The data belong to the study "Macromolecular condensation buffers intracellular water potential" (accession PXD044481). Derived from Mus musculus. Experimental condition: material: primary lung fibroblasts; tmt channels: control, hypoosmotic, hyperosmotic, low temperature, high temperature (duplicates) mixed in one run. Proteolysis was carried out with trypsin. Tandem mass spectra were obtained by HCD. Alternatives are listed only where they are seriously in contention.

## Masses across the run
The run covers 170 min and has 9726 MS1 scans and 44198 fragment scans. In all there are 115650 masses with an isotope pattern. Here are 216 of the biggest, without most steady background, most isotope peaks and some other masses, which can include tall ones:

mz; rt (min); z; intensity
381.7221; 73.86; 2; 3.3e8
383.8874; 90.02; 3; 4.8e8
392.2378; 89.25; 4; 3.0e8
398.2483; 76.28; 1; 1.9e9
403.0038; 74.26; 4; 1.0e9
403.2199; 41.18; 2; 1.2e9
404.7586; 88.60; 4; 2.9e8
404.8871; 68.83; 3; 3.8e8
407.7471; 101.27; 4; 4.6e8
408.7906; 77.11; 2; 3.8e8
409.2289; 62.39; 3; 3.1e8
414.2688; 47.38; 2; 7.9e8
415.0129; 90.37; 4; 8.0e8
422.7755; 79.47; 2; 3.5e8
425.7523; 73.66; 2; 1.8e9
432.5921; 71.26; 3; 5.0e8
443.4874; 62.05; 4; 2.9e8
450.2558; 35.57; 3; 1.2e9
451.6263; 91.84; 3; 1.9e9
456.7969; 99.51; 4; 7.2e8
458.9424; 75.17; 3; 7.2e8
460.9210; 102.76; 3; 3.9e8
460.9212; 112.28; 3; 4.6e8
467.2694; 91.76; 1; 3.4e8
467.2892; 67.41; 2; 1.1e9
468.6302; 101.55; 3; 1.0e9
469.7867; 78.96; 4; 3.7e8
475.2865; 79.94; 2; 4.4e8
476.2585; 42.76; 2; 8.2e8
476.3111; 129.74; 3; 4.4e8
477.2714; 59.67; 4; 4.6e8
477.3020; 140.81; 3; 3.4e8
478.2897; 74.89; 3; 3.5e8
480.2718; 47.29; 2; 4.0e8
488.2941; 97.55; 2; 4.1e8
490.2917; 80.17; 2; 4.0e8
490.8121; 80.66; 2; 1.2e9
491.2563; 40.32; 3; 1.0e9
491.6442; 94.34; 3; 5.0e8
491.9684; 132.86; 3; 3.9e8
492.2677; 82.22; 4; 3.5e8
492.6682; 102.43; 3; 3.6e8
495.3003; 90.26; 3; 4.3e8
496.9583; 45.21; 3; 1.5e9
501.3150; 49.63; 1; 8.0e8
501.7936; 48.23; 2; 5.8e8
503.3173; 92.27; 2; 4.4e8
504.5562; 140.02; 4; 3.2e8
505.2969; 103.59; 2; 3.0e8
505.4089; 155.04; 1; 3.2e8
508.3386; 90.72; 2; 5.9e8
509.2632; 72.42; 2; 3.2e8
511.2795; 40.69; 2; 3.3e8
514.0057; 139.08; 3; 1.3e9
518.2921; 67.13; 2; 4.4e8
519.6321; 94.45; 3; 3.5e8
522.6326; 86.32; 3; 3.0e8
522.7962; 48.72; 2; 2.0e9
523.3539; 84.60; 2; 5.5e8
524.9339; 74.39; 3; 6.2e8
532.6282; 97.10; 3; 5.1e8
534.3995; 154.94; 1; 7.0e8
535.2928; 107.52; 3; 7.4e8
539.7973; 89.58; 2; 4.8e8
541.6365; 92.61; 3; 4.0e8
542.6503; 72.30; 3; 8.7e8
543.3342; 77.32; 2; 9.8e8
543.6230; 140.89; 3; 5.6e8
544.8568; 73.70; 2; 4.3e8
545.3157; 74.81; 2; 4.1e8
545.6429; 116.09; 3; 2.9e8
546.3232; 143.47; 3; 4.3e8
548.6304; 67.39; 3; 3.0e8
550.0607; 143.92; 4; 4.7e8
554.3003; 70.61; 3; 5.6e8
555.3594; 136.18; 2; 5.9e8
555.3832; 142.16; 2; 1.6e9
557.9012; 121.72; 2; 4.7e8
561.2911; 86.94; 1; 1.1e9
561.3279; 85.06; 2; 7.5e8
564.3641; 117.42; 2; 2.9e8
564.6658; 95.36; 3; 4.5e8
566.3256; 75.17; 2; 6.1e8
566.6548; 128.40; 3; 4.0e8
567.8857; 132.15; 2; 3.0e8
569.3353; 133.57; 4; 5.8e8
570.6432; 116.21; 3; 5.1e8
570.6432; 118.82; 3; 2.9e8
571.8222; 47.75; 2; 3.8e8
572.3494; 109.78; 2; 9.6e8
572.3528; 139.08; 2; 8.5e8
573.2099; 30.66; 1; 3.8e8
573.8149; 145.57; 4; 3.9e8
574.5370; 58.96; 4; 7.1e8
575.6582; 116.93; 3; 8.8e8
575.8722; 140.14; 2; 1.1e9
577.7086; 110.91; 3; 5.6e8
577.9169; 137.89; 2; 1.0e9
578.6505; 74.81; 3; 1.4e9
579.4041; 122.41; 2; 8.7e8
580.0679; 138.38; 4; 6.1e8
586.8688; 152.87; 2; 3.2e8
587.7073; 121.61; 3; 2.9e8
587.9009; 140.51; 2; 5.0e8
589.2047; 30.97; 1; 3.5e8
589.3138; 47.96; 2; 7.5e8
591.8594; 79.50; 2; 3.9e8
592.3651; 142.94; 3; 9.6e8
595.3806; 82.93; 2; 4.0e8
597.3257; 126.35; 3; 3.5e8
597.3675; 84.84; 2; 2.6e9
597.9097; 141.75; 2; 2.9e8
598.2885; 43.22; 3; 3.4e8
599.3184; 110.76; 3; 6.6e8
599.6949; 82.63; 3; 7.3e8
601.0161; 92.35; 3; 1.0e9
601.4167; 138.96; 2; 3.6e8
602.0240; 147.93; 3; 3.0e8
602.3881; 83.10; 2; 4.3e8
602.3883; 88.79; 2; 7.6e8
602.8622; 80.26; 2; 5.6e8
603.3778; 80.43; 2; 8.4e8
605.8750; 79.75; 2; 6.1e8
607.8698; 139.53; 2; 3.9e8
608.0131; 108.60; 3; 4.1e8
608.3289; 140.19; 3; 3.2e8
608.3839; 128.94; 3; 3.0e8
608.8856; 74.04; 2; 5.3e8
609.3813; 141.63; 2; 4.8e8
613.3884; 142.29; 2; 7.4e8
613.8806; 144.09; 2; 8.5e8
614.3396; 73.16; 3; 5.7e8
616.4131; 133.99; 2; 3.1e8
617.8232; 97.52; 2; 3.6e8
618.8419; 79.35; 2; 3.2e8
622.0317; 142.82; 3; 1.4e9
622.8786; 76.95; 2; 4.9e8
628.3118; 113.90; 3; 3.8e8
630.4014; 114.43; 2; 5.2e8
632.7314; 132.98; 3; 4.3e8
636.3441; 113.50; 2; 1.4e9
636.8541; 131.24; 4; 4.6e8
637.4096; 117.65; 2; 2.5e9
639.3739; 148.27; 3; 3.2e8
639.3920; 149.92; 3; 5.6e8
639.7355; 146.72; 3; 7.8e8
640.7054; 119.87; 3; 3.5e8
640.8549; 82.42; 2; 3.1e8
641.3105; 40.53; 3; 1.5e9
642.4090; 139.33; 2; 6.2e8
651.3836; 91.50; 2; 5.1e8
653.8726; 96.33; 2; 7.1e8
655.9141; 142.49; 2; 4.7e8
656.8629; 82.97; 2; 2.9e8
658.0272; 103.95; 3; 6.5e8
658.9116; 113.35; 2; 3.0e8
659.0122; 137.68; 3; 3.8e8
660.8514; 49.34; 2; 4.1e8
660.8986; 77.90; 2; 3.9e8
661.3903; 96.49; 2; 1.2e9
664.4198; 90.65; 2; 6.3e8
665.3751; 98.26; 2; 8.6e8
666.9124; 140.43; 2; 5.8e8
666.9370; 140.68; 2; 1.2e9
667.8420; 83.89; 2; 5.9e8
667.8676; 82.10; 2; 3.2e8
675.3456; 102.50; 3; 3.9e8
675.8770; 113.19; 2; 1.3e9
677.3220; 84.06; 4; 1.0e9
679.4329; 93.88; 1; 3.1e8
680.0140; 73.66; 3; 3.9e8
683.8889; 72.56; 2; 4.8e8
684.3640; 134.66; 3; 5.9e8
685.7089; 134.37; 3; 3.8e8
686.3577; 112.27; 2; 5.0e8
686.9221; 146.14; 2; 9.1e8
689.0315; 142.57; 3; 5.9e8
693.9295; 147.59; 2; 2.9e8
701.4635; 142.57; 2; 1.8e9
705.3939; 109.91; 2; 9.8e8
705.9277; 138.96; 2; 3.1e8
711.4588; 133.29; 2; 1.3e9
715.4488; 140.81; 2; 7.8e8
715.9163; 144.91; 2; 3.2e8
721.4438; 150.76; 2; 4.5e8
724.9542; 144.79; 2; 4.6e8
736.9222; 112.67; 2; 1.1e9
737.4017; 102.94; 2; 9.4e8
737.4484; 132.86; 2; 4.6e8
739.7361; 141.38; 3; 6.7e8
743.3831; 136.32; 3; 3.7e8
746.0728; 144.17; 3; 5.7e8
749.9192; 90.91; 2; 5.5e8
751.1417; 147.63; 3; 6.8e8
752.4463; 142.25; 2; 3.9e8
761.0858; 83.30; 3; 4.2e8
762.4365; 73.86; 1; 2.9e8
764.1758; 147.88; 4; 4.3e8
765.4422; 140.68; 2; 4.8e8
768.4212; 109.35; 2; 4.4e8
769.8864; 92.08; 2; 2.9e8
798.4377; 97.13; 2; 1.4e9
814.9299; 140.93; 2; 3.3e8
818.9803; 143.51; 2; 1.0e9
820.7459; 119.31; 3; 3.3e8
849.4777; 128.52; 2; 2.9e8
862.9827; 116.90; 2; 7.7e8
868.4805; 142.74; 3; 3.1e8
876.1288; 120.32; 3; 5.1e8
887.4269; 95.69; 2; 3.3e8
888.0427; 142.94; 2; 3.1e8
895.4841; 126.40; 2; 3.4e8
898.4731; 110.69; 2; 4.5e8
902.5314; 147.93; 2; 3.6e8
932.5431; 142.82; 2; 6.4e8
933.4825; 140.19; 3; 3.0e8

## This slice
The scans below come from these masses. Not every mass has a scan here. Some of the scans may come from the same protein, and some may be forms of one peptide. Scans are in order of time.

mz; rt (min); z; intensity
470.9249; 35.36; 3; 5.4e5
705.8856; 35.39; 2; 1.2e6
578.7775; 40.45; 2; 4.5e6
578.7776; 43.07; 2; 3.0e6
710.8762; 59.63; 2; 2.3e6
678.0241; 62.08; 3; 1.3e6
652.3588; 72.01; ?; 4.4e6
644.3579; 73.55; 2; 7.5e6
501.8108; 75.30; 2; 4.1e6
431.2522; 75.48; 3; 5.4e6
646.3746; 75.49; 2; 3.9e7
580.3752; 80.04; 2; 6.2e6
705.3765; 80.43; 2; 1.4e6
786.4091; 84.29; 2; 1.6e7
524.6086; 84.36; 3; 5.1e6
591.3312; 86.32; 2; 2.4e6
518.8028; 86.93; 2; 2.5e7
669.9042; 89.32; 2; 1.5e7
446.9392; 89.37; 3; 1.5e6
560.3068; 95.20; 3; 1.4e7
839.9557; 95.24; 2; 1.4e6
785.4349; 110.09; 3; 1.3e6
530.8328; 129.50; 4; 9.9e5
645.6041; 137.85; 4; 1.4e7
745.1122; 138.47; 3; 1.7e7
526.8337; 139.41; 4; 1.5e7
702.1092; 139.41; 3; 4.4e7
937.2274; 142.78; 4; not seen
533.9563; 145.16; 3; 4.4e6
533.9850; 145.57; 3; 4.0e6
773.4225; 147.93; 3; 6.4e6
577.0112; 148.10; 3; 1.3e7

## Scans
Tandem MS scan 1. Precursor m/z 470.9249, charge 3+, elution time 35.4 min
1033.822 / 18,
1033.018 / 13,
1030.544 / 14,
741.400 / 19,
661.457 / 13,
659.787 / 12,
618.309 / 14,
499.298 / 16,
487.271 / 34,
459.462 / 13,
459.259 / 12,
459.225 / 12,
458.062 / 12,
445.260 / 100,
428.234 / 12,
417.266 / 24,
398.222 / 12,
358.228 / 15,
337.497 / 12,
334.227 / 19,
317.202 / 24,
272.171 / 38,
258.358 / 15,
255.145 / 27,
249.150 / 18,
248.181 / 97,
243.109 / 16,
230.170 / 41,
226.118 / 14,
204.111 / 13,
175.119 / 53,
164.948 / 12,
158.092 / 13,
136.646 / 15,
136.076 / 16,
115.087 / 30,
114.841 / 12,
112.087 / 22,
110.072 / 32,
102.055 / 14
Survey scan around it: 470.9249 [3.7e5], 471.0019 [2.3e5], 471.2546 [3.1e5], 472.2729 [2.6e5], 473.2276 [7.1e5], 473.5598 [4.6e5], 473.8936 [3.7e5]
Annotation: Imm-R-NH3 (112.087); y1-NH3 (158.092); y1 (175.119); whole tag (230.170); y2-NH3 (255.145); y2 (272.171); b1 (317.202); a2 (417.266); b2-NH3 (428.234); b2 (445.260); y4 (499.298); y6 (741.400)
Candidates:
  (tmt)-SQPQNQNIPR, probability 99%

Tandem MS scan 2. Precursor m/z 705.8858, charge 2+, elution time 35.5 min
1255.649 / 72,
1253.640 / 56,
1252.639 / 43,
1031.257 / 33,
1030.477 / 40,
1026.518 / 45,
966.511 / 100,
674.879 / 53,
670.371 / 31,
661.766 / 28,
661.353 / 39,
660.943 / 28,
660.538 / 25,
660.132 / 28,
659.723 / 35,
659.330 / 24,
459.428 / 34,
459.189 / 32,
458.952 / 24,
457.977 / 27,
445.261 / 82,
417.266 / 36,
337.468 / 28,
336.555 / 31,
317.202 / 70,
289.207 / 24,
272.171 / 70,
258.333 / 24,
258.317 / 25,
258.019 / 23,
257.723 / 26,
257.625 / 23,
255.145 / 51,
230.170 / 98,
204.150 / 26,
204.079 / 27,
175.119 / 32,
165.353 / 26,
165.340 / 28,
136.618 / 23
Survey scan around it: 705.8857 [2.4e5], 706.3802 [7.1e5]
The same neutral mass as scan 1, in a different charge state and at about the same time. Recurring here: that scan's b1, b2, y1 and y2.
Annotation: y1 (175.119); whole tag (230.170); y2-NH3 (255.145); y2 (272.171); a1 (289.207); b1 (317.202); a2 (417.266); b2 (445.261); b4 (670.371); y8 (966.511); b7 (1026.518)
Candidates:
  (tmt)-SQPQNQNIPR, probability 99%

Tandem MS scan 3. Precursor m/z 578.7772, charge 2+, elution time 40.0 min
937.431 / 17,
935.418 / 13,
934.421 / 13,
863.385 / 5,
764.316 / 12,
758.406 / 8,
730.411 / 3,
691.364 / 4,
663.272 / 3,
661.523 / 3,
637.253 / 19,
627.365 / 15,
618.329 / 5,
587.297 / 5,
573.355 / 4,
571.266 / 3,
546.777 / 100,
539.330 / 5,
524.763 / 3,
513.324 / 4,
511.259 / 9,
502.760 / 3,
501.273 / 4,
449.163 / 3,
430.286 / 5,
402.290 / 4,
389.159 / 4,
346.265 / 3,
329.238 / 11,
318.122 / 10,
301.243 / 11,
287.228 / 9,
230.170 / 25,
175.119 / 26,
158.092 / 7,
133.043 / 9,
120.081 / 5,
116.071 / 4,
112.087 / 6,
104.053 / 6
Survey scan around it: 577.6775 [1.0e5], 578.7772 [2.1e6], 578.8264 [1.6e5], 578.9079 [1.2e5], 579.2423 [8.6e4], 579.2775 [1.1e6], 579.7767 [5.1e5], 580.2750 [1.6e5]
Annotation: Imm-M (104.053); Imm-R-NH3 (112.087); Imm-C(cam) (133.043); y1-NH3 (158.092); y1 (175.119); whole tag (230.170); a1 (301.243); y2-NH3 (318.122); b1 (329.238); a2 (402.290); b2 (430.286); y3-NH3 (449.163); b3-CH4SO (513.324); prec-CH4SO^2 (546.777); b4-CH4SO (627.365); y5-CH4SO (663.272); b4 (691.364); b5-CH4SO (758.406); y6-CH4SO (764.316)
Candidates:
  (tmt)-VTM(ox)NMC(cam)R, probability 98%

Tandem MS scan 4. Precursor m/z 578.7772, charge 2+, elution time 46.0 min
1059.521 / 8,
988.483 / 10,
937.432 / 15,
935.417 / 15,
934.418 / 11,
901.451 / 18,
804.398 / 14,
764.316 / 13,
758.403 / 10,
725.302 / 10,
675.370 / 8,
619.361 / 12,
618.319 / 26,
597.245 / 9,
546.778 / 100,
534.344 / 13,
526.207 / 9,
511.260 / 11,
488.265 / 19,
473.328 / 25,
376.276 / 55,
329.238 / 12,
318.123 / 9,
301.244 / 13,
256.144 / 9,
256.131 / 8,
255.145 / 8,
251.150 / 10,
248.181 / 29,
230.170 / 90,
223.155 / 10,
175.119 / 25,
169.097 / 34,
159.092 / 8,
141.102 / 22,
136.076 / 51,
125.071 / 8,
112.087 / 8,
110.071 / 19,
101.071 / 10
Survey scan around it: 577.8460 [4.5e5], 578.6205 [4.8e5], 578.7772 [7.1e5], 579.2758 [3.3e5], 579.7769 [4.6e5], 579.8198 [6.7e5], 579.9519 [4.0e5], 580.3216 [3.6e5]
Annotation: Imm-R-NH3 (112.087); y1 (175.119); whole tag (230.170); a1 (301.244); y2-NH3 (318.123); b1 (329.238); prec-CH4SO^2 (546.778); b4 (675.370); b5-CH4SO (758.403); y6-CH4SO (764.316); b5-H2O (804.398)
Candidates:
  (tmt)-VTMNM(ox)C(cam)R, probability 85%
  (tmt)-VTM(ox)NMC(cam)R, probability 5%
Localization is not certain.

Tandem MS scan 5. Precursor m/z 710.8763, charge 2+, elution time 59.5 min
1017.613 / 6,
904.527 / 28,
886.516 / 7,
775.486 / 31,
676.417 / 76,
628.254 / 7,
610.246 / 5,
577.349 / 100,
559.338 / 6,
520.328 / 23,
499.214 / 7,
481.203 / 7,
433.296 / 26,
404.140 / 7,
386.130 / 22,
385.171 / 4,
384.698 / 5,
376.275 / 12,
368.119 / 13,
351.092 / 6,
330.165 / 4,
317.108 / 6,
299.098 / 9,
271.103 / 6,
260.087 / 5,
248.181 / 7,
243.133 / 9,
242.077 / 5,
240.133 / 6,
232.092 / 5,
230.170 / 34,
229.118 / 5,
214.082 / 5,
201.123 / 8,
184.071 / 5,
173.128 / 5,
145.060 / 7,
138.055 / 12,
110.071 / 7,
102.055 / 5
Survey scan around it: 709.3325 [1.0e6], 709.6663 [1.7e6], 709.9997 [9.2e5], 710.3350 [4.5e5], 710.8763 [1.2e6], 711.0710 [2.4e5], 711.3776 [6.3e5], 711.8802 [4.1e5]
Annotation: Imm-E (102.055); a2 (145.060); internal SI-CO (173.128); internal SI (201.123); internal EV (229.118); whole tag (230.170); a3 (232.092); b3-H2O (242.077); internal IE (243.133); b3 (260.087); b4-H2O (299.098); b4 (317.108); internal SIE (330.165); y1 (376.275); b5-H2O (386.130); b5 (404.140); y2 (433.296); b6-H2O (499.214); y3 (520.328); y4-H2O (559.338); y4 (577.349); b7-H2O (628.254); y5 (676.417); y6 (775.486); y7-H2O (886.516); y7 (904.527); y8 (1017.613)
Candidates:
  DGSGSIEVVGSGK(tmt), probability 99%

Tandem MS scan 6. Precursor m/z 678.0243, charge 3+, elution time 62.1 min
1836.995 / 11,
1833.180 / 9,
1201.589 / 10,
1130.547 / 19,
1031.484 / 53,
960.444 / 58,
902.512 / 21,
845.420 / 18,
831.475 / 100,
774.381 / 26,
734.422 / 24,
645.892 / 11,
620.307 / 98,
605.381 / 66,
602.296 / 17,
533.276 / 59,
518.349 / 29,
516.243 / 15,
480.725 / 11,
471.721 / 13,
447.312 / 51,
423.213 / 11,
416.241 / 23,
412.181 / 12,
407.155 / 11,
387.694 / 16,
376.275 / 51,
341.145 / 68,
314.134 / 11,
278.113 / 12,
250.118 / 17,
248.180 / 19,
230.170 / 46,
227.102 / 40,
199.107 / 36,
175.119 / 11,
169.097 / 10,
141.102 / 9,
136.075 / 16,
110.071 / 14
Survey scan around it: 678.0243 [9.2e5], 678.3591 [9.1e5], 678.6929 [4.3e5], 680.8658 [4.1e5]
Annotation: internal AP-CO (141.102); internal AP (169.097); internal PE-CO (199.107); internal PE (227.102); whole tag (230.170); internal PES (314.134); internal PGAD (341.145); y1 (376.275); internal PGADA (412.181); y6^2 (416.241); y2 (447.312); y3 (518.349); b3 (533.276); b4-H2O (602.296); y4 (605.381); b4 (620.307); y5 (734.422); b6 (774.381); y6 (831.475); b7 (845.420); y7 (902.512); b8 (960.444); b9 (1031.484); b10 (1130.547); b11 (1201.589)
Candidates:
  (tmt)-STDSPGADAVAPESAAK(tmt), probability 99%

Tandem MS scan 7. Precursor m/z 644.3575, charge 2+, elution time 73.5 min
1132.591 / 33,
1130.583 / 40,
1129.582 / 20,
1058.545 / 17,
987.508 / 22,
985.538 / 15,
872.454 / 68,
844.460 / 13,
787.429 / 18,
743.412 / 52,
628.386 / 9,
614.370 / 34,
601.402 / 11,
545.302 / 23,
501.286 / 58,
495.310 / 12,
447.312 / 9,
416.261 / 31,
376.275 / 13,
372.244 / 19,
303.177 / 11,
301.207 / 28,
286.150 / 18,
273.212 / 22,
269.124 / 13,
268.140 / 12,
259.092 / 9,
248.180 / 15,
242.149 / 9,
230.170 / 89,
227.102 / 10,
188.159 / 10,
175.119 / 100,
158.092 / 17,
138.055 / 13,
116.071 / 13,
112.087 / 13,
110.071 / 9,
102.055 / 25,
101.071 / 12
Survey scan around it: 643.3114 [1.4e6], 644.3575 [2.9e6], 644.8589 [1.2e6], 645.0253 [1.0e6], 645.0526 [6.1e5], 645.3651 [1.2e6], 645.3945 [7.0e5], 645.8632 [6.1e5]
Annotation: Imm-Q (101.071); Imm-E (102.055); Imm-R-NH3 (112.087); y1-NH3 (158.092); y1 (175.119); whole tag (230.170); internal LQ (242.149); internal EE (259.092); a1 (273.212); y2-NH3 (286.150); b1 (301.207); y2 (303.177); b2 (372.244); y3 (416.261); b3 (501.286); y4 (545.302); b4 (614.370); b5 (743.412); y6 (787.429); a6 (844.460); b6 (872.454); b7 (985.538); y8 (987.508)
Candidates:
  (tmt)-AAEIEELQR, probability 99%

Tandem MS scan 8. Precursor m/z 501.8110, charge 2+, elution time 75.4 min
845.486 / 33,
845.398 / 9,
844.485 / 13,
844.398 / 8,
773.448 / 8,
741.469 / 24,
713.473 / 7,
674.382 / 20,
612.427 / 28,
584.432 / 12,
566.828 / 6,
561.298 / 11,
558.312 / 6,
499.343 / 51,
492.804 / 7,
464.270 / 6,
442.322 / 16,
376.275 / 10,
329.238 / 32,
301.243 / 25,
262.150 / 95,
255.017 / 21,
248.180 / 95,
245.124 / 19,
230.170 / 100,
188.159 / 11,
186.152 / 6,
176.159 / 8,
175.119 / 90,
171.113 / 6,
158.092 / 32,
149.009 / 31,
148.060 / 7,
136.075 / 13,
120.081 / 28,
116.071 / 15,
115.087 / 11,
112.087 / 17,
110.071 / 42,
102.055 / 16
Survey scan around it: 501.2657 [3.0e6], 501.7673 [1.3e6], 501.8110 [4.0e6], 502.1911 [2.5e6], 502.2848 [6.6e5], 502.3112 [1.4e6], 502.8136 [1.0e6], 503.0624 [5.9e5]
Annotation: Imm-E (102.055); Imm-R-NH3 (112.087); y1-NH3 (158.092); internal LG (171.113); y1 (175.119); whole tag (230.170); y2-NH3 (245.124); y2 (262.150); a1 (301.243); b1 (329.238); b2 (442.322); prec-H2O^2 (492.804); b3 (499.343); y5 (561.298); a4 (584.432); b4 (612.427); y6 (674.382); a5 (713.473); b5 (741.469)
Candidates:
  (tmt)-VLGIESR, probability 99%

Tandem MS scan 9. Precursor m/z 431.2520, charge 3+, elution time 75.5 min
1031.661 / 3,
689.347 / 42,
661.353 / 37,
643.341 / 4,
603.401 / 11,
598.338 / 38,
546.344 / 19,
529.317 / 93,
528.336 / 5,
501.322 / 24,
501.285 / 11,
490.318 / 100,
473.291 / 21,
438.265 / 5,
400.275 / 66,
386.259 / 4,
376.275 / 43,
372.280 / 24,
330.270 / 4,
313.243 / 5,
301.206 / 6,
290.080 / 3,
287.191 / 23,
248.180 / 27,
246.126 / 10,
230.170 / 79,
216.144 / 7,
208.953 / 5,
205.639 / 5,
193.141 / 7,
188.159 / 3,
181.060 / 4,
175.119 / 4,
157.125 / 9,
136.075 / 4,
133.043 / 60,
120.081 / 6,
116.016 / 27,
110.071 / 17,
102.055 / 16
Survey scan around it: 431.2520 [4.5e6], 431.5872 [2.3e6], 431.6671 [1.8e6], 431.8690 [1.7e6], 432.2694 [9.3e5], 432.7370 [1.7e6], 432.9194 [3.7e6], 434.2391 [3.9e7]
Annotation: Imm-E (102.055); Imm-C(cam) (133.043); whole tag (230.170); b1 (287.191); internal EC(cam) (290.080); a2 (372.280); y1 (376.275); b2 (400.275); y2-NH3 (473.291); y2 (490.318); a3 (501.322); b3 (529.317); y3 (603.401); a4 (661.353); b4 (689.347)
Candidates:
  (tmt)-GLEC(cam)INK(tmt), probability 99%

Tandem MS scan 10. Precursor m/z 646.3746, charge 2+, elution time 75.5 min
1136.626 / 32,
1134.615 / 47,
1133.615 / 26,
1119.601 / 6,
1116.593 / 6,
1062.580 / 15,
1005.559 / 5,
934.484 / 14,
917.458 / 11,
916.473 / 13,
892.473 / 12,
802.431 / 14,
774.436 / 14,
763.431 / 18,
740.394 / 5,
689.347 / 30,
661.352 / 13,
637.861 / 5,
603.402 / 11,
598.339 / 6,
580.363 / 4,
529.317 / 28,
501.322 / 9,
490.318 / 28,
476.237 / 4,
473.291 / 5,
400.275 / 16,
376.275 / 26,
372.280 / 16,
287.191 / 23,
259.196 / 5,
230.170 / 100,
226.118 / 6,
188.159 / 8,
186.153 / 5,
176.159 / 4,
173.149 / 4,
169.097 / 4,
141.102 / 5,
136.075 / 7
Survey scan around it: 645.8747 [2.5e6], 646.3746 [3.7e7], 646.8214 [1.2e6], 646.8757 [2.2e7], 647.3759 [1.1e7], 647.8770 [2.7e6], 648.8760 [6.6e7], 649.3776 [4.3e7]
The same neutral mass as scan 9, at another charge and at about the same time. Recurring here: that scan's b1, b2, b3, b4, y1, y2 and y3.
Annotation: whole tag (230.170); a1 (259.196); b1 (287.191); a2 (372.280); y1 (376.275); b2 (400.275); y2-NH3 (473.291); y2 (490.318); a3 (501.322); b3 (529.317); y3 (603.402); prec-NH3^2 (637.861); a4 (661.352); b4 (689.347); y4 (763.431); a5 (774.436); b5 (802.431); y5 (892.473); b6 (916.473); y6 (1005.559)
Candidates:
  (tmt)-GLEC(cam)INK(tmt), probability 99%

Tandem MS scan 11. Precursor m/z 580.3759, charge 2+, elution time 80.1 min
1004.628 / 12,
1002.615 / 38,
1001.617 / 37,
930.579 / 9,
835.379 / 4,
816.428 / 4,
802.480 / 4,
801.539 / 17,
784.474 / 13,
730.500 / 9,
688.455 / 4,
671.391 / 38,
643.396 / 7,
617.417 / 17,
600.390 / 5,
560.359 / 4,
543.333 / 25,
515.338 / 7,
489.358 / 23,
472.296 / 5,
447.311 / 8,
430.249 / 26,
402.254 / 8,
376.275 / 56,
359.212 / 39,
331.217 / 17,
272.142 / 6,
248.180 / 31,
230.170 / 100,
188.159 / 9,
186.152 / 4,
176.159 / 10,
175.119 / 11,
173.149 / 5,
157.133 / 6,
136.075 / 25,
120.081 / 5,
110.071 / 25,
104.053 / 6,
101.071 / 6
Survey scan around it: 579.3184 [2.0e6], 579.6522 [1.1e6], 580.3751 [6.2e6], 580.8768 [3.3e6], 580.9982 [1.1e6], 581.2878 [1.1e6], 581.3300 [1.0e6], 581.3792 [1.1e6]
Annotation: -
Candidates: no confident match

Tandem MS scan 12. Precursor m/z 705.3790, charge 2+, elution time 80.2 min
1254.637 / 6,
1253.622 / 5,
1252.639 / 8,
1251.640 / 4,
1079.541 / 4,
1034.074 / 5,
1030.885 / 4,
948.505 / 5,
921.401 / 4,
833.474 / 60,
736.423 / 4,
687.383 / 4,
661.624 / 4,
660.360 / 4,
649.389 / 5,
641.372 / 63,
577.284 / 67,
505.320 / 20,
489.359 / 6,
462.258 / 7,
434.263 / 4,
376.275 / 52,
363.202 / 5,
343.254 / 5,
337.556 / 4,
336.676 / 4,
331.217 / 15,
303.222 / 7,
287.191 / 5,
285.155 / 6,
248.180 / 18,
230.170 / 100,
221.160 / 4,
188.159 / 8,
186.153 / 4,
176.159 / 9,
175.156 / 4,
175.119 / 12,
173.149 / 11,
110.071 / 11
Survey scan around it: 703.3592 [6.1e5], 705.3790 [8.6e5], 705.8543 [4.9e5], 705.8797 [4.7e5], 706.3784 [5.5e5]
Annotation: whole tag (230.170); a1 (303.222); b1 (331.217); y1 (376.275); a2 (434.263); b2 (462.258); y2 (489.359); b3 (577.284); y3 (649.389); y4 (736.423); y5 (833.474); b6 (921.401); y6 (948.505); y7 (1079.541)
Candidates:
  (tmt)-TMDPSC(cam)LK(tmt), probability 99%

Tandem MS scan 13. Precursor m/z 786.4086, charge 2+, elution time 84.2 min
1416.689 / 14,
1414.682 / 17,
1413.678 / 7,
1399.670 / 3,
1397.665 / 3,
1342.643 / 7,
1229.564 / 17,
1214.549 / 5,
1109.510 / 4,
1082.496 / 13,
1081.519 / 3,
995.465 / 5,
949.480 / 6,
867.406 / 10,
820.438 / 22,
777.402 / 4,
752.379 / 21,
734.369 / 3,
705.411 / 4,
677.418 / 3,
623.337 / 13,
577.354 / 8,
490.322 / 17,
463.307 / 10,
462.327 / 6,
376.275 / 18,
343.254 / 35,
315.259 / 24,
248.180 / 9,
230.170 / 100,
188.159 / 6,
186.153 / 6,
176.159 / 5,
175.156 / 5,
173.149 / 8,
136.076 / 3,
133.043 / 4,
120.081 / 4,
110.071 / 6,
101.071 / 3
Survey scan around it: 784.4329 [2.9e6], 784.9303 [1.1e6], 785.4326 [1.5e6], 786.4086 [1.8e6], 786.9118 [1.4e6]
Annotation: Imm-Q (101.071); Imm-F (120.081); Imm-C(cam) (133.043); whole tag (230.170); a1 (315.259); b1 (343.254); y1 (376.275); a2 (462.327); y2 (463.307); b2 (490.322); b3 (577.354); y3 (623.337); a4 (677.418); b4 (705.411); y4-H2O (734.369); y4 (752.379); prec-H2O^2 (777.402); b5 (820.438); y5 (867.406); b6 (949.480); y6 (995.465); a7 (1081.519); y7 (1082.496); b7 (1109.510); y8 (1229.564)
Candidates:
  (tmt)-LFSQDEC(cam)SK(tmt), probability 99%

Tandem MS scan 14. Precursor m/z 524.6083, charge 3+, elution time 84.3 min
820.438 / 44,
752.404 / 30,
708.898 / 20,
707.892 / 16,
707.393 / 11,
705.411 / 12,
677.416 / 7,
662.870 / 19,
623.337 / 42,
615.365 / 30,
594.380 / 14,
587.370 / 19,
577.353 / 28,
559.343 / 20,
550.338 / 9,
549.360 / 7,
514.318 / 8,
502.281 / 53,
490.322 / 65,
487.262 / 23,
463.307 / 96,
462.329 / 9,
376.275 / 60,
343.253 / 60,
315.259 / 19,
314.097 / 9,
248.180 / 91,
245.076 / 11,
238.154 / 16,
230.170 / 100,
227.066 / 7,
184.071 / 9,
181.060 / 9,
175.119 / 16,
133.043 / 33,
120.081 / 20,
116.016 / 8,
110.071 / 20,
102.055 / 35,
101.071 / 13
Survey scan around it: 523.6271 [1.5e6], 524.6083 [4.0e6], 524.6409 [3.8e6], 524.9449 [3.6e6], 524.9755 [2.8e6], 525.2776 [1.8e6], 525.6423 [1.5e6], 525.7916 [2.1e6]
Same neutral mass as scan 13, at another charge and at about the same time. Shared peaks include that scan's b1, b2, b3, b4, b5, y1, y2 and y3.
Annotation: Imm-Q (101.071); Imm-E (102.055); Imm-F (120.081); Imm-C(cam) (133.043); internal DE-H2O (227.066); whole tag (230.170); internal DE (245.076); a1 (315.259); b1 (343.253); y1 (376.275); a2 (462.329); y2 (463.307); b2 (490.322); a3 (549.360); b3-H2O (559.343); b3 (577.353); y3 (623.337); a4 (677.416); b4 (705.411); b5 (820.438)
Candidates:
  (tmt)-LFSQDEC(cam)SK(tmt), probability 99%

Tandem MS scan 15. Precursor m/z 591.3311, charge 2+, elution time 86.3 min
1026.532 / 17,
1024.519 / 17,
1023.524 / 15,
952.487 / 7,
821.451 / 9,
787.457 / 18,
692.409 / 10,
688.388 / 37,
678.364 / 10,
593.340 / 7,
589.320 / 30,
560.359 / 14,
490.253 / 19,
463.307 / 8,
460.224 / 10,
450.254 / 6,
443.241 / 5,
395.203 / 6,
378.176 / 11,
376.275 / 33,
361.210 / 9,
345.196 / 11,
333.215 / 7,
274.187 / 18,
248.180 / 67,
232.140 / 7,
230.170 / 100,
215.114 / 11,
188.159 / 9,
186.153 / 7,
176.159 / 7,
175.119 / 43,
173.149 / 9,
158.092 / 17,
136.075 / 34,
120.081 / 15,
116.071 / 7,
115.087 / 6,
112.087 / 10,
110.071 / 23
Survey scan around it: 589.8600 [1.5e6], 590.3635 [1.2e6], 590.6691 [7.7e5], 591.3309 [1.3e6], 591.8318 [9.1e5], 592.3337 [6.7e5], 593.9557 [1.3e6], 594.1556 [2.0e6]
Annotation: Imm-R-NH3 (112.087); Imm-Y (136.075); y1-NH3 (158.092); y1 (175.119); y2-NH3 (215.114); whole tag (230.170); y2 (232.140); a1 (333.215); b1 (361.210); y3-NH3 (378.176); y3 (395.203); b2 (490.253); b3 (589.320); y5 (593.340); b4 (688.388); y6 (692.409); b5 (787.457); y7 (821.451)
Candidates:
  (tmt)-MEVVVYGR, probability 99%

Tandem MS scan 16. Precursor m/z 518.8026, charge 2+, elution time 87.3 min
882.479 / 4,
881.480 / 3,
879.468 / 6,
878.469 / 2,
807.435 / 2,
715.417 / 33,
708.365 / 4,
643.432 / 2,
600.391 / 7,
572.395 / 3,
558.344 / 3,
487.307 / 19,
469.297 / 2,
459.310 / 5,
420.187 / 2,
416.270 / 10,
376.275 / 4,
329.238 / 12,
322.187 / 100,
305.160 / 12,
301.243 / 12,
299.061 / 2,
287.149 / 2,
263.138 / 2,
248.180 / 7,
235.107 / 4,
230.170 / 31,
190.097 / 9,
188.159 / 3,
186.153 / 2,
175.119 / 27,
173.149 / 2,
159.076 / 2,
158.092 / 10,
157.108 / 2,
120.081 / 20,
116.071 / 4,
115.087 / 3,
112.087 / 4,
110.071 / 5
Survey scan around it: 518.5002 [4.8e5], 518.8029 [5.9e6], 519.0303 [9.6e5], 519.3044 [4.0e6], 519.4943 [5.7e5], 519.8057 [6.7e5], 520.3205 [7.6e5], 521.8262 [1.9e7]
Annotation: Imm-R-NH3 (112.087); Imm-F (120.081); y1-H2O (157.108); y1-NH3 (158.092); internal SA (159.076); y1 (175.119); whole tag (230.170); a1 (301.243); y2-NH3 (305.160); y2 (322.187); b1 (329.238); b2 (416.270); y3-NH3 (420.187); a3 (459.310); b3-H2O (469.297); b3 (487.307); a4 (572.395); b4 (600.391); y6 (708.365); b5 (715.417)
Candidates:
  (tmt)-VSAIDFR, probability 99%

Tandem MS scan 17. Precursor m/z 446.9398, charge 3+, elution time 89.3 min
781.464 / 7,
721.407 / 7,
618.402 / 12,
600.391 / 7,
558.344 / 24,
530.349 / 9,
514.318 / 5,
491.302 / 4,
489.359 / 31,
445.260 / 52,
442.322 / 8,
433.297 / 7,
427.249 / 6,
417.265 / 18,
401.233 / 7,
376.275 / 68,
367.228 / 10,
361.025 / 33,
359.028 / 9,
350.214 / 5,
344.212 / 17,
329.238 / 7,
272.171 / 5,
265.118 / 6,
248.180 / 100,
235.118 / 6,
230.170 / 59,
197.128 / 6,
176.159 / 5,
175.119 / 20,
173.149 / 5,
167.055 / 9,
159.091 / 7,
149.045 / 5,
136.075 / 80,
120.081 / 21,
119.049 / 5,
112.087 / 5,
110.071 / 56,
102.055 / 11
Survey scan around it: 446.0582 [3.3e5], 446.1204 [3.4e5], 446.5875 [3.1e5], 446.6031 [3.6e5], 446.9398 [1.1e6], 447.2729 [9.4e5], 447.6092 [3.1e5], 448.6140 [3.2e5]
Annotation: Imm-E (102.055); Imm-Y (136.075); whole tag (230.170); b1 (344.212); y1 (376.275); a2 (417.265); b2-H2O (427.249); b2 (445.260); y2 (489.359); a3 (530.349); b3 (558.344); y3-H2O (600.391); y3 (618.402); b4 (721.407); y4 (781.464)
Candidates:
  (tmt)-NTIYEIK(tmt), probability 99%

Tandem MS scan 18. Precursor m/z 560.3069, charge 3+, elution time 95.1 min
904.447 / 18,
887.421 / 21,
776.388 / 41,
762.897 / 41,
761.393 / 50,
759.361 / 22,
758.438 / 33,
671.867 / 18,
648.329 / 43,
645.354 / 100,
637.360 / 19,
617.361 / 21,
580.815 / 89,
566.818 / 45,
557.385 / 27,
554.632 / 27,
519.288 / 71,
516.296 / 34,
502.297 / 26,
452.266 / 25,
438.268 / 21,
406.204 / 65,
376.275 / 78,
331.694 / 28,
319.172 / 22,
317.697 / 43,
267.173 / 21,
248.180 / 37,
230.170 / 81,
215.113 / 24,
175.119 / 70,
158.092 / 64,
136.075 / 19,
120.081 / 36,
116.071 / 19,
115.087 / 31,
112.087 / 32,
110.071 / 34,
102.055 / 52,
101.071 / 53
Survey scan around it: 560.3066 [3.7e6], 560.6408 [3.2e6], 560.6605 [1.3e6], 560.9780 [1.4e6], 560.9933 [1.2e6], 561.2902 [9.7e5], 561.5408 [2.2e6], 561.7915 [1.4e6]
Annotation: Imm-Q (101.071); Imm-E (102.055); Imm-R-NH3 (112.087); Imm-F (120.081); y1-NH3 (158.092); y1 (175.119); y2-NH3 (215.113); whole tag (230.170); b2^2 (267.173); y3 (319.172); b3^2 (331.694); y4 (406.204); b5^2 (452.266); b6^2 (516.296); y5 (519.288); prec-NH3^3 (554.632); b7^2 (580.815); b8^2 (637.360); b3-NH3 (645.354); y6 (648.329); b9-H2O^2 (671.867); b4-NH3 (758.438); y7-NH3 (759.361); y7 (776.388); y8-NH3 (887.421); y8 (904.447)
Candidates:
  (tmt)-FREIQQELSSGR, probability 99%

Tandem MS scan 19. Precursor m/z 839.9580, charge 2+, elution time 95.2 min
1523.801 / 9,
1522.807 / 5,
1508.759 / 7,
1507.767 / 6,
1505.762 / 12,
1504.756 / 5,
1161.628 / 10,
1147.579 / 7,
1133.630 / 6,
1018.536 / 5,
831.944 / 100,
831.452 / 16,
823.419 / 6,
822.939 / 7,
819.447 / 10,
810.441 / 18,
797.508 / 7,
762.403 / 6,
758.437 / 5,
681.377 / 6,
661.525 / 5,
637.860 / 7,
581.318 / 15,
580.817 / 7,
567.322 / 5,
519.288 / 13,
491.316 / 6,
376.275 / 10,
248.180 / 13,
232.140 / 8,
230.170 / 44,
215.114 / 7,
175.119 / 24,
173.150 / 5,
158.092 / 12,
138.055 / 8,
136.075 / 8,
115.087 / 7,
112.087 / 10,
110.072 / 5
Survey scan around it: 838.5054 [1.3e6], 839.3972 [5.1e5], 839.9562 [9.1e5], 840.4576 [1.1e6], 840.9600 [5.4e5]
Same neutral mass as scan 18, in a different charge state and at about the same time. Recurring here: that scan's b7^2, y1 and y5.
Annotation: Imm-R-NH3 (112.087); y1-NH3 (158.092); y1 (175.119); y2-NH3 (215.114); whole tag (230.170); y2 (232.140); y5 (519.288); b7^2 (580.817); b4-NH3 (758.437); prec-NH3^2 (831.452)
Candidates:
  (tmt)-FREIQQELSSGR, probability 90%

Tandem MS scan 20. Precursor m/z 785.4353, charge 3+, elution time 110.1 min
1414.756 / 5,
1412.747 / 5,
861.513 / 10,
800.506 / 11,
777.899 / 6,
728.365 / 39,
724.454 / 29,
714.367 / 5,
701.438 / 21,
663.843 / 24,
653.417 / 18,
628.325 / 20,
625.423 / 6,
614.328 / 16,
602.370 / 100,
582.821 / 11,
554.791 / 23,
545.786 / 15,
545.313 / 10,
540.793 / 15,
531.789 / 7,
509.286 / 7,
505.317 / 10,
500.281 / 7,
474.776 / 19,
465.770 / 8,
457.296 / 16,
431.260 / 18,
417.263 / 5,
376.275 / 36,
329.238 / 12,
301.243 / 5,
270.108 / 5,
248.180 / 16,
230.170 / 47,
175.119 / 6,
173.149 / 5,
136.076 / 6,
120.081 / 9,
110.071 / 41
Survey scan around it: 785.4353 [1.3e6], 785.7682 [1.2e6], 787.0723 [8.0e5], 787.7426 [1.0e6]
Annotation: Imm-H (110.071); Imm-F (120.081); whole tag (230.170); a1 (301.243); b1 (329.238); y1 (376.275); b6^2 (431.260); b2 (457.296); b7-H2O^2 (465.770); b7^2 (474.776); y2 (505.317); b8-H2O^2 (545.786); b8^2 (554.791); y3 (602.370); a4 (625.423); b9^2 (628.325); b4 (653.417); b10^2 (663.843); y4 (701.438); b5 (724.454); b11^2 (728.365); b12^2 (777.899); y5 (800.506); b6 (861.513)
Candidates:
  (tmt)-VQPVAHSC(cam)FAEVVVPEK(tmt), probability 99%

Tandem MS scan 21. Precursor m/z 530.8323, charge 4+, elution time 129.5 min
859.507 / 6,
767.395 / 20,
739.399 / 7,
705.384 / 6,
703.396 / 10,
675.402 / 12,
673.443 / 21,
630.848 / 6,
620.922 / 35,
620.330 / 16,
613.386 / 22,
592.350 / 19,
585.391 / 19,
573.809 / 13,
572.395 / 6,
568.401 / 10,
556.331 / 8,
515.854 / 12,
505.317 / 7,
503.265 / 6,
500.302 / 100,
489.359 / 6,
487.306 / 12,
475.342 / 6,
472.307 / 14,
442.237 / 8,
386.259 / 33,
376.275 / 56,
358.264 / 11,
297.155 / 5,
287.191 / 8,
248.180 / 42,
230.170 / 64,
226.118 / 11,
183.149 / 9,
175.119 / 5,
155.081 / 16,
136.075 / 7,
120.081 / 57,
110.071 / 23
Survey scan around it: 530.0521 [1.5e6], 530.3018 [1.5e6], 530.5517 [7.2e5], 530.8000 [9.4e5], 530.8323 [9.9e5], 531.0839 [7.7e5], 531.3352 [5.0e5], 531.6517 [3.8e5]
Annotation: Imm-F (120.081); whole tag (230.170); y1-H2O (358.264); y1 (376.275); y2 (475.342); y5^2 (515.854); b4-CH4SO (556.331); internal PLK(tmt) (568.401); y6^2 (572.395); b4 (620.330); y7^2 (620.922); y4 (673.443); b5-CH4SO (703.396); a5 (739.399); b5 (767.395)
Candidates:
  (tmt)-M(ox)VSGFIPLK(tmt)PTVK(tmt), probability 99%

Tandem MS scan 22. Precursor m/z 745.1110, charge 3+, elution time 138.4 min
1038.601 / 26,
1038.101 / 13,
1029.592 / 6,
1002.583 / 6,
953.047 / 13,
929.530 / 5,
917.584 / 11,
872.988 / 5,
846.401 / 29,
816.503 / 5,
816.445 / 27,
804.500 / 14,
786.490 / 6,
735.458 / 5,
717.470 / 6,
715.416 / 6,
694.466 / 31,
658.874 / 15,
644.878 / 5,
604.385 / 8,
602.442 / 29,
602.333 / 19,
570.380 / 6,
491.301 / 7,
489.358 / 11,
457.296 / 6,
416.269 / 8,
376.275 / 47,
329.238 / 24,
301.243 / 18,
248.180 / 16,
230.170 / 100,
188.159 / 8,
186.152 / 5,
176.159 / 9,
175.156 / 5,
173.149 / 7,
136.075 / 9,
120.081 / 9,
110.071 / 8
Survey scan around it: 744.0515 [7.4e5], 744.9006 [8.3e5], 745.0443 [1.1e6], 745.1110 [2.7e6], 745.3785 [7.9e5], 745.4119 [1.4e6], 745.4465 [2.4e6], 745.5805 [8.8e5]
Annotation: whole tag (230.170); a1 (301.243); b1 (329.238); y1 (376.275); b2 (416.269); y2 (489.358); b4 (602.333); y3 (602.442); b8^2 (658.874); y8^2 (694.466); b9^2 (715.416); y4 (717.470); y5-H2O (786.490); y5 (804.500); b11^2 (816.445); y10^2 (816.503); b6 (846.401); b12^2 (872.988); y6 (917.584); b13^2 (929.530); y13^2 (953.047)
Candidates:
  (tmt)-VSADEDLK(tmt)LSDLLK(tmt), probability 99%

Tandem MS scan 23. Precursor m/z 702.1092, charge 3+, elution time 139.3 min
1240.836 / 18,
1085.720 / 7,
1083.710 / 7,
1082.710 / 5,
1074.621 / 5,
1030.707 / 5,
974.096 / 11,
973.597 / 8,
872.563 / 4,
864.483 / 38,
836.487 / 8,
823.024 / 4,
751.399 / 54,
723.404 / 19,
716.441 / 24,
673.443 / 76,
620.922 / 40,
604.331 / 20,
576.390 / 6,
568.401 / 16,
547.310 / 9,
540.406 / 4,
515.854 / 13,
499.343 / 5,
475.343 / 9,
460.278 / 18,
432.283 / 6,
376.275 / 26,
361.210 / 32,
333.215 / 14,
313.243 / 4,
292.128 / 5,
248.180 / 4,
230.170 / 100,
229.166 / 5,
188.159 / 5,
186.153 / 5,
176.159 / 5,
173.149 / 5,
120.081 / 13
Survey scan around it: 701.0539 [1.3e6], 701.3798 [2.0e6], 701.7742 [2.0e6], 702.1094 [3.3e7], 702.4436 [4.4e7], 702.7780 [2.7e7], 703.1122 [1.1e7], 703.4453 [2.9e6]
Against scan 21, this peptide measures about 15.99 Da lighter. The peaks in common include that scan's y1, y2, y4, y5^2 and y7^2. Moved by the same mass: scan 21's b4 to 604.331, b5 to 751.399.
Annotation: Imm-F (120.081); whole tag (230.170); internal SGF (292.128); a1 (333.215); b1 (361.210); y1 (376.275); a2 (432.283); b2 (460.278); y2 (475.343); y5^2 (515.854); b3 (547.310); internal PLK(tmt) (568.401); y3 (576.390); b4 (604.331); y7^2 (620.922); y4 (673.443); b9^2 (716.441); a5 (723.404); b5 (751.399); y11^2 (823.024); a6 (836.487); b6 (864.483); y12^2 (872.563); y5 (1030.707); b8 (1074.621); y7 (1240.836)
Candidates:
  (tmt)-MVSGFIPLK(tmt)PTVK(tmt), probability 99%

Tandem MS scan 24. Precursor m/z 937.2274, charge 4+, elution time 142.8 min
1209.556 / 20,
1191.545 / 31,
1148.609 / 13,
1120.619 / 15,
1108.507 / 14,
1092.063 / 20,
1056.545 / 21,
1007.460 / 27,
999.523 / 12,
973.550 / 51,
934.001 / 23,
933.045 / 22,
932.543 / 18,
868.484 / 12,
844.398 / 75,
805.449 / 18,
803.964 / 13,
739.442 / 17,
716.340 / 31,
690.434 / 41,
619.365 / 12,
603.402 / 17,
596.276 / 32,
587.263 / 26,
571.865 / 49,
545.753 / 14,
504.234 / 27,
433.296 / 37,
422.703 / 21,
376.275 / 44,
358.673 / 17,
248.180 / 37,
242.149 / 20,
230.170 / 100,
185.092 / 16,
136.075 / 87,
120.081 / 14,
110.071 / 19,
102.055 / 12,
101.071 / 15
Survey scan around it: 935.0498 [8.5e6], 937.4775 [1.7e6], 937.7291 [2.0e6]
Annotation: Imm-Q (101.071); Imm-E (102.055); Imm-F (120.081); Imm-Y (136.075); whole tag (230.170); internal IQ (242.149); y1 (376.275); y2 (433.296); y4 (603.402); y5 (690.434); b4 (716.340); y10^2 (739.442); y11^2 (803.964); b5 (844.398); y12^2 (868.484); y13^2 (934.001); y8 (973.550); y14^2 (999.523); b6 (1007.460); y15^2 (1056.545); y16^2 (1092.063); b7 (1108.507); y9 (1120.619); y17^2 (1148.609); b8-H2O (1191.545); b8 (1209.556)
Candidates:
  (tmt)-DNQEQYTTIQIANMMEEK(tmt)FPADSGLGK(tmt), probability 99%

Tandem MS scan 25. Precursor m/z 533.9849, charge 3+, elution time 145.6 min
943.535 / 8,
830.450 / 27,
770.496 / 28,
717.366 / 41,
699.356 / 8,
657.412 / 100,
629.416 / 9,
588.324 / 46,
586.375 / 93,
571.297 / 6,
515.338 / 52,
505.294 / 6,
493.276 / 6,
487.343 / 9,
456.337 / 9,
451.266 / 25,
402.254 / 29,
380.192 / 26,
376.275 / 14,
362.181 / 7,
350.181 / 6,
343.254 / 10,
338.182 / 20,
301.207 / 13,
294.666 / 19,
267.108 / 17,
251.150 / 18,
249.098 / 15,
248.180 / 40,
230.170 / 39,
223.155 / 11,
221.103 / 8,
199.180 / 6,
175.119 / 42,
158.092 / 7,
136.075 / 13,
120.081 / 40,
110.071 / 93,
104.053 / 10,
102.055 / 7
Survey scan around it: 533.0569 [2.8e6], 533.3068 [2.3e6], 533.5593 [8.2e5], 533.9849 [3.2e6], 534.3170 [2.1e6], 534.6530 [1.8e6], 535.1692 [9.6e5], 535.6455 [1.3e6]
Annotation: Imm-E (102.055); Imm-H (110.071); Imm-Y (136.075); y1-NH3 (158.092); y1 (175.119); internal HL-CO (223.155); whole tag (230.170); internal EH-H2O (249.098); internal HL (251.150); internal EH (267.108); y4^2 (294.666); b1 (301.207); y2 (338.182); y5-H2O^2 (350.181); internal IEH-H2O (362.181); internal IEH (380.192); b2 (402.254); y3 (451.266); a3 (487.343); internal LIEH (493.276); b3 (515.338); y4-NH3 (571.297); b4 (586.375); y4 (588.324); a5 (629.416); b5 (657.412); y5-H2O (699.356); y5 (717.366); b6 (770.496); y6 (830.450); y7 (943.535)
Candidates:
  (tmt)-ATLAALIEHLYR, probability 99%

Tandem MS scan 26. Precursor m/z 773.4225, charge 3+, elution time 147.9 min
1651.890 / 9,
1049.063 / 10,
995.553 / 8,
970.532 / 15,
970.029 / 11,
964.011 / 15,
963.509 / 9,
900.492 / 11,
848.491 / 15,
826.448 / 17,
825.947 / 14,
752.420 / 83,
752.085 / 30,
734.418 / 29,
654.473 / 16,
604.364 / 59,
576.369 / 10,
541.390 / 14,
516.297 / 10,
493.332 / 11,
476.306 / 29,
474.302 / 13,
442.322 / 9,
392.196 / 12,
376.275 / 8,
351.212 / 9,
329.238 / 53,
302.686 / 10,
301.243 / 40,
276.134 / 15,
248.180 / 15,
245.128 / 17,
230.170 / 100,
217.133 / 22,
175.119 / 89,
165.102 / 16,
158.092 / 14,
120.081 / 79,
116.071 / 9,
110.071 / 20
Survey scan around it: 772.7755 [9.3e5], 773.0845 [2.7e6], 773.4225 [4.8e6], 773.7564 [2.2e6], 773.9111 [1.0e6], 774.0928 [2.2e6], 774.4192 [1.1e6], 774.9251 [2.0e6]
Annotation: Imm-F (120.081); y1-NH3 (158.092); y1 (175.119); internal PF-CO (217.133); whole tag (230.170); internal PF (245.128); internal FQ (276.134); a1 (301.243); b1 (329.238); internal PFF (392.196); y4 (474.302); b2 (476.306); a3 (576.369); b3 (604.364); y6 (734.418); prec-CH4SO^3 (752.085); b5 (848.491); b6 (995.553)
Candidates:
  (tmt)-VFQPFFVELTM(ox)PYSVIR, probability 99%

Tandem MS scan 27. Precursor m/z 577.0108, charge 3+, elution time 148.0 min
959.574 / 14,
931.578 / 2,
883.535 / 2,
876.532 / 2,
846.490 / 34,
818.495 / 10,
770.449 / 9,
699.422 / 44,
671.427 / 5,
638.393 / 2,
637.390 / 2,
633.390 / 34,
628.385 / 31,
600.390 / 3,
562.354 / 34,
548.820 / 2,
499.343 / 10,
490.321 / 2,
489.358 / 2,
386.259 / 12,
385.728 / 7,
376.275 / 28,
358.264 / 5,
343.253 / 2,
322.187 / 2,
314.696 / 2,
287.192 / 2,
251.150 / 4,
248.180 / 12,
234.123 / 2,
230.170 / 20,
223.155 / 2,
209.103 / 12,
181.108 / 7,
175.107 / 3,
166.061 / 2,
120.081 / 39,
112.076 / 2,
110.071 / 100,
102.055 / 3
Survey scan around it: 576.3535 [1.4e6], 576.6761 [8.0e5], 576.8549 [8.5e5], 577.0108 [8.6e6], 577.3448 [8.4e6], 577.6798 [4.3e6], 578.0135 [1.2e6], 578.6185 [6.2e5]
Annotation: Imm-E (102.055); Imm-H (110.071); Imm-F (120.081); internal HA-CO (181.108); internal HA (209.103); internal LH-CO (223.155); whole tag (230.170); internal LH (251.150); b1 (287.192); internal LHA (322.187); a2 (358.264); y1 (376.275); y4^2 (385.728); b2 (386.259); b3 (499.343); b8^2 (548.820); y2 (562.354); a4 (600.390); b4 (628.385); y3 (633.390); a5 (671.427); b5 (699.422); y4 (770.449); a6 (818.495); b6 (846.490); y5 (883.535); a7 (931.578); b7 (959.574)
Candidates:
  (tmt)-GVIEAFLHAWK(tmt), probability 99%

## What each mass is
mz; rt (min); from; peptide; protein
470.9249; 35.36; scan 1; (tmt)-SQPQNQNIPR; Ifi204 (or a close relative)
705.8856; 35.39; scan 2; (tmt)-SQPQNQNIPR; Ifi204 (or a close relative)
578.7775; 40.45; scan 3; (tmt)-VTM(ox)NMC(cam)R; A2M of Bos taurus, a contaminant
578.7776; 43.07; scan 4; (tmt)-VTMNM(ox)C(cam)R (site uncertain); A2M of Bos taurus, a contaminant
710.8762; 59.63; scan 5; DGSGSIEVVGSGK(tmt); Ifi204
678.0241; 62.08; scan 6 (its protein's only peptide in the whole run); (tmt)-STDSPGADAVAPESAAK(tmt); Crybg1 (rests on one peptide)
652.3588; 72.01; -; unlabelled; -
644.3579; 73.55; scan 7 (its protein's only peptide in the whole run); (tmt)-AAEIEELQR; Tuft1 (rests on one peptide)
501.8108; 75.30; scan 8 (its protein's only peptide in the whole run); (tmt)-VLGIESR; Armcx3 (rests on one peptide)
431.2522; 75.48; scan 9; (tmt)-GLEC(cam)INK(tmt); Ifi204 (or a close relative)
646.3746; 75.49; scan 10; (tmt)-GLEC(cam)INK(tmt); Ifi204 (or a close relative)
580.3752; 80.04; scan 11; unlabelled; -
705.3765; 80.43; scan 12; (tmt)-TMDPSC(cam)LK(tmt); Kat7
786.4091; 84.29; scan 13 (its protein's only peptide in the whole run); (tmt)-LFSQDEC(cam)SK(tmt); Alkbh5 (rests on one peptide)
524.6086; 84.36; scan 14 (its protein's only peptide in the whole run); (tmt)-LFSQDEC(cam)SK(tmt); Alkbh5 (rests on one peptide)
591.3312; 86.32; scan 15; (tmt)-MEVVVYGR; Ifi204
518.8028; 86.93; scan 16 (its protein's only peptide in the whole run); (tmt)-VSAIDFR; Slc25a13 (rests on one peptide)
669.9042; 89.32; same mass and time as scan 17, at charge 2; (tmt)-NTIYEIK(tmt); Ifi204
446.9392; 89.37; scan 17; (tmt)-NTIYEIK(tmt); Ifi204
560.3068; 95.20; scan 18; (tmt)-FREIQQELSSGR; Son
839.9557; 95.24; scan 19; (tmt)-FREIQQELSSGR; Son
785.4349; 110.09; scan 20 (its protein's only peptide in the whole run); (tmt)-VQPVAHSC(cam)FAEVVVPEK(tmt); Garre1 (rests on one peptide)
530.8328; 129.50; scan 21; (tmt)-M(ox)VSGFIPLK(tmt)PTVK(tmt); A2M of Bos taurus, a contaminant
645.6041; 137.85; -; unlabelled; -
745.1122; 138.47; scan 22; (tmt)-VSADEDLK(tmt)LSDLLK(tmt); Snx6
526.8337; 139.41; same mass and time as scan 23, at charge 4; (tmt)-MVSGFIPLK(tmt)PTVK(tmt); A2M of Bos taurus, a contaminant
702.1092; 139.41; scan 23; (tmt)-MVSGFIPLK(tmt)PTVK(tmt); A2M of Bos taurus, a contaminant
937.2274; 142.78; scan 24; (tmt)-DNQEQYTTIQIANMMEEK(tmt)FPADSGLGK(tmt); Ifi204 (or a close relative)
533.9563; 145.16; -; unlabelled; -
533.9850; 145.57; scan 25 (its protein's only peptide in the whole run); (tmt)-ATLAALIEHLYR; Arap2 (rests on one peptide)
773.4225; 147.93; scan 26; (tmt)-VFQPFFVELTM(ox)PYSVIR; A2M of Bos taurus, a contaminant
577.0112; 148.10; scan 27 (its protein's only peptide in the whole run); (tmt)-GVIEAFLHAWK(tmt); Man1b1 (rests on one peptide)

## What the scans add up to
- Scans 1, 2, 5, 9, 10, 15, 17 and 24: 6 peptides of Interferon-activable protein 204 (Ifi204, P0DOV2). These scans cover residues 13-19, 38-64, 211-220, 355-374 and 569-576 of its 619 residues. 3 of the peptides could also come from a close relative.
- Scans 3, 4, 21, 23 and 26: 3 peptides of Alpha-2-macroglobulin (A2M, Q7SIH1, Bos taurus), a common contaminant. These scans cover residues 264-270, 790-806 and 1422-1434 of its 1510 residues.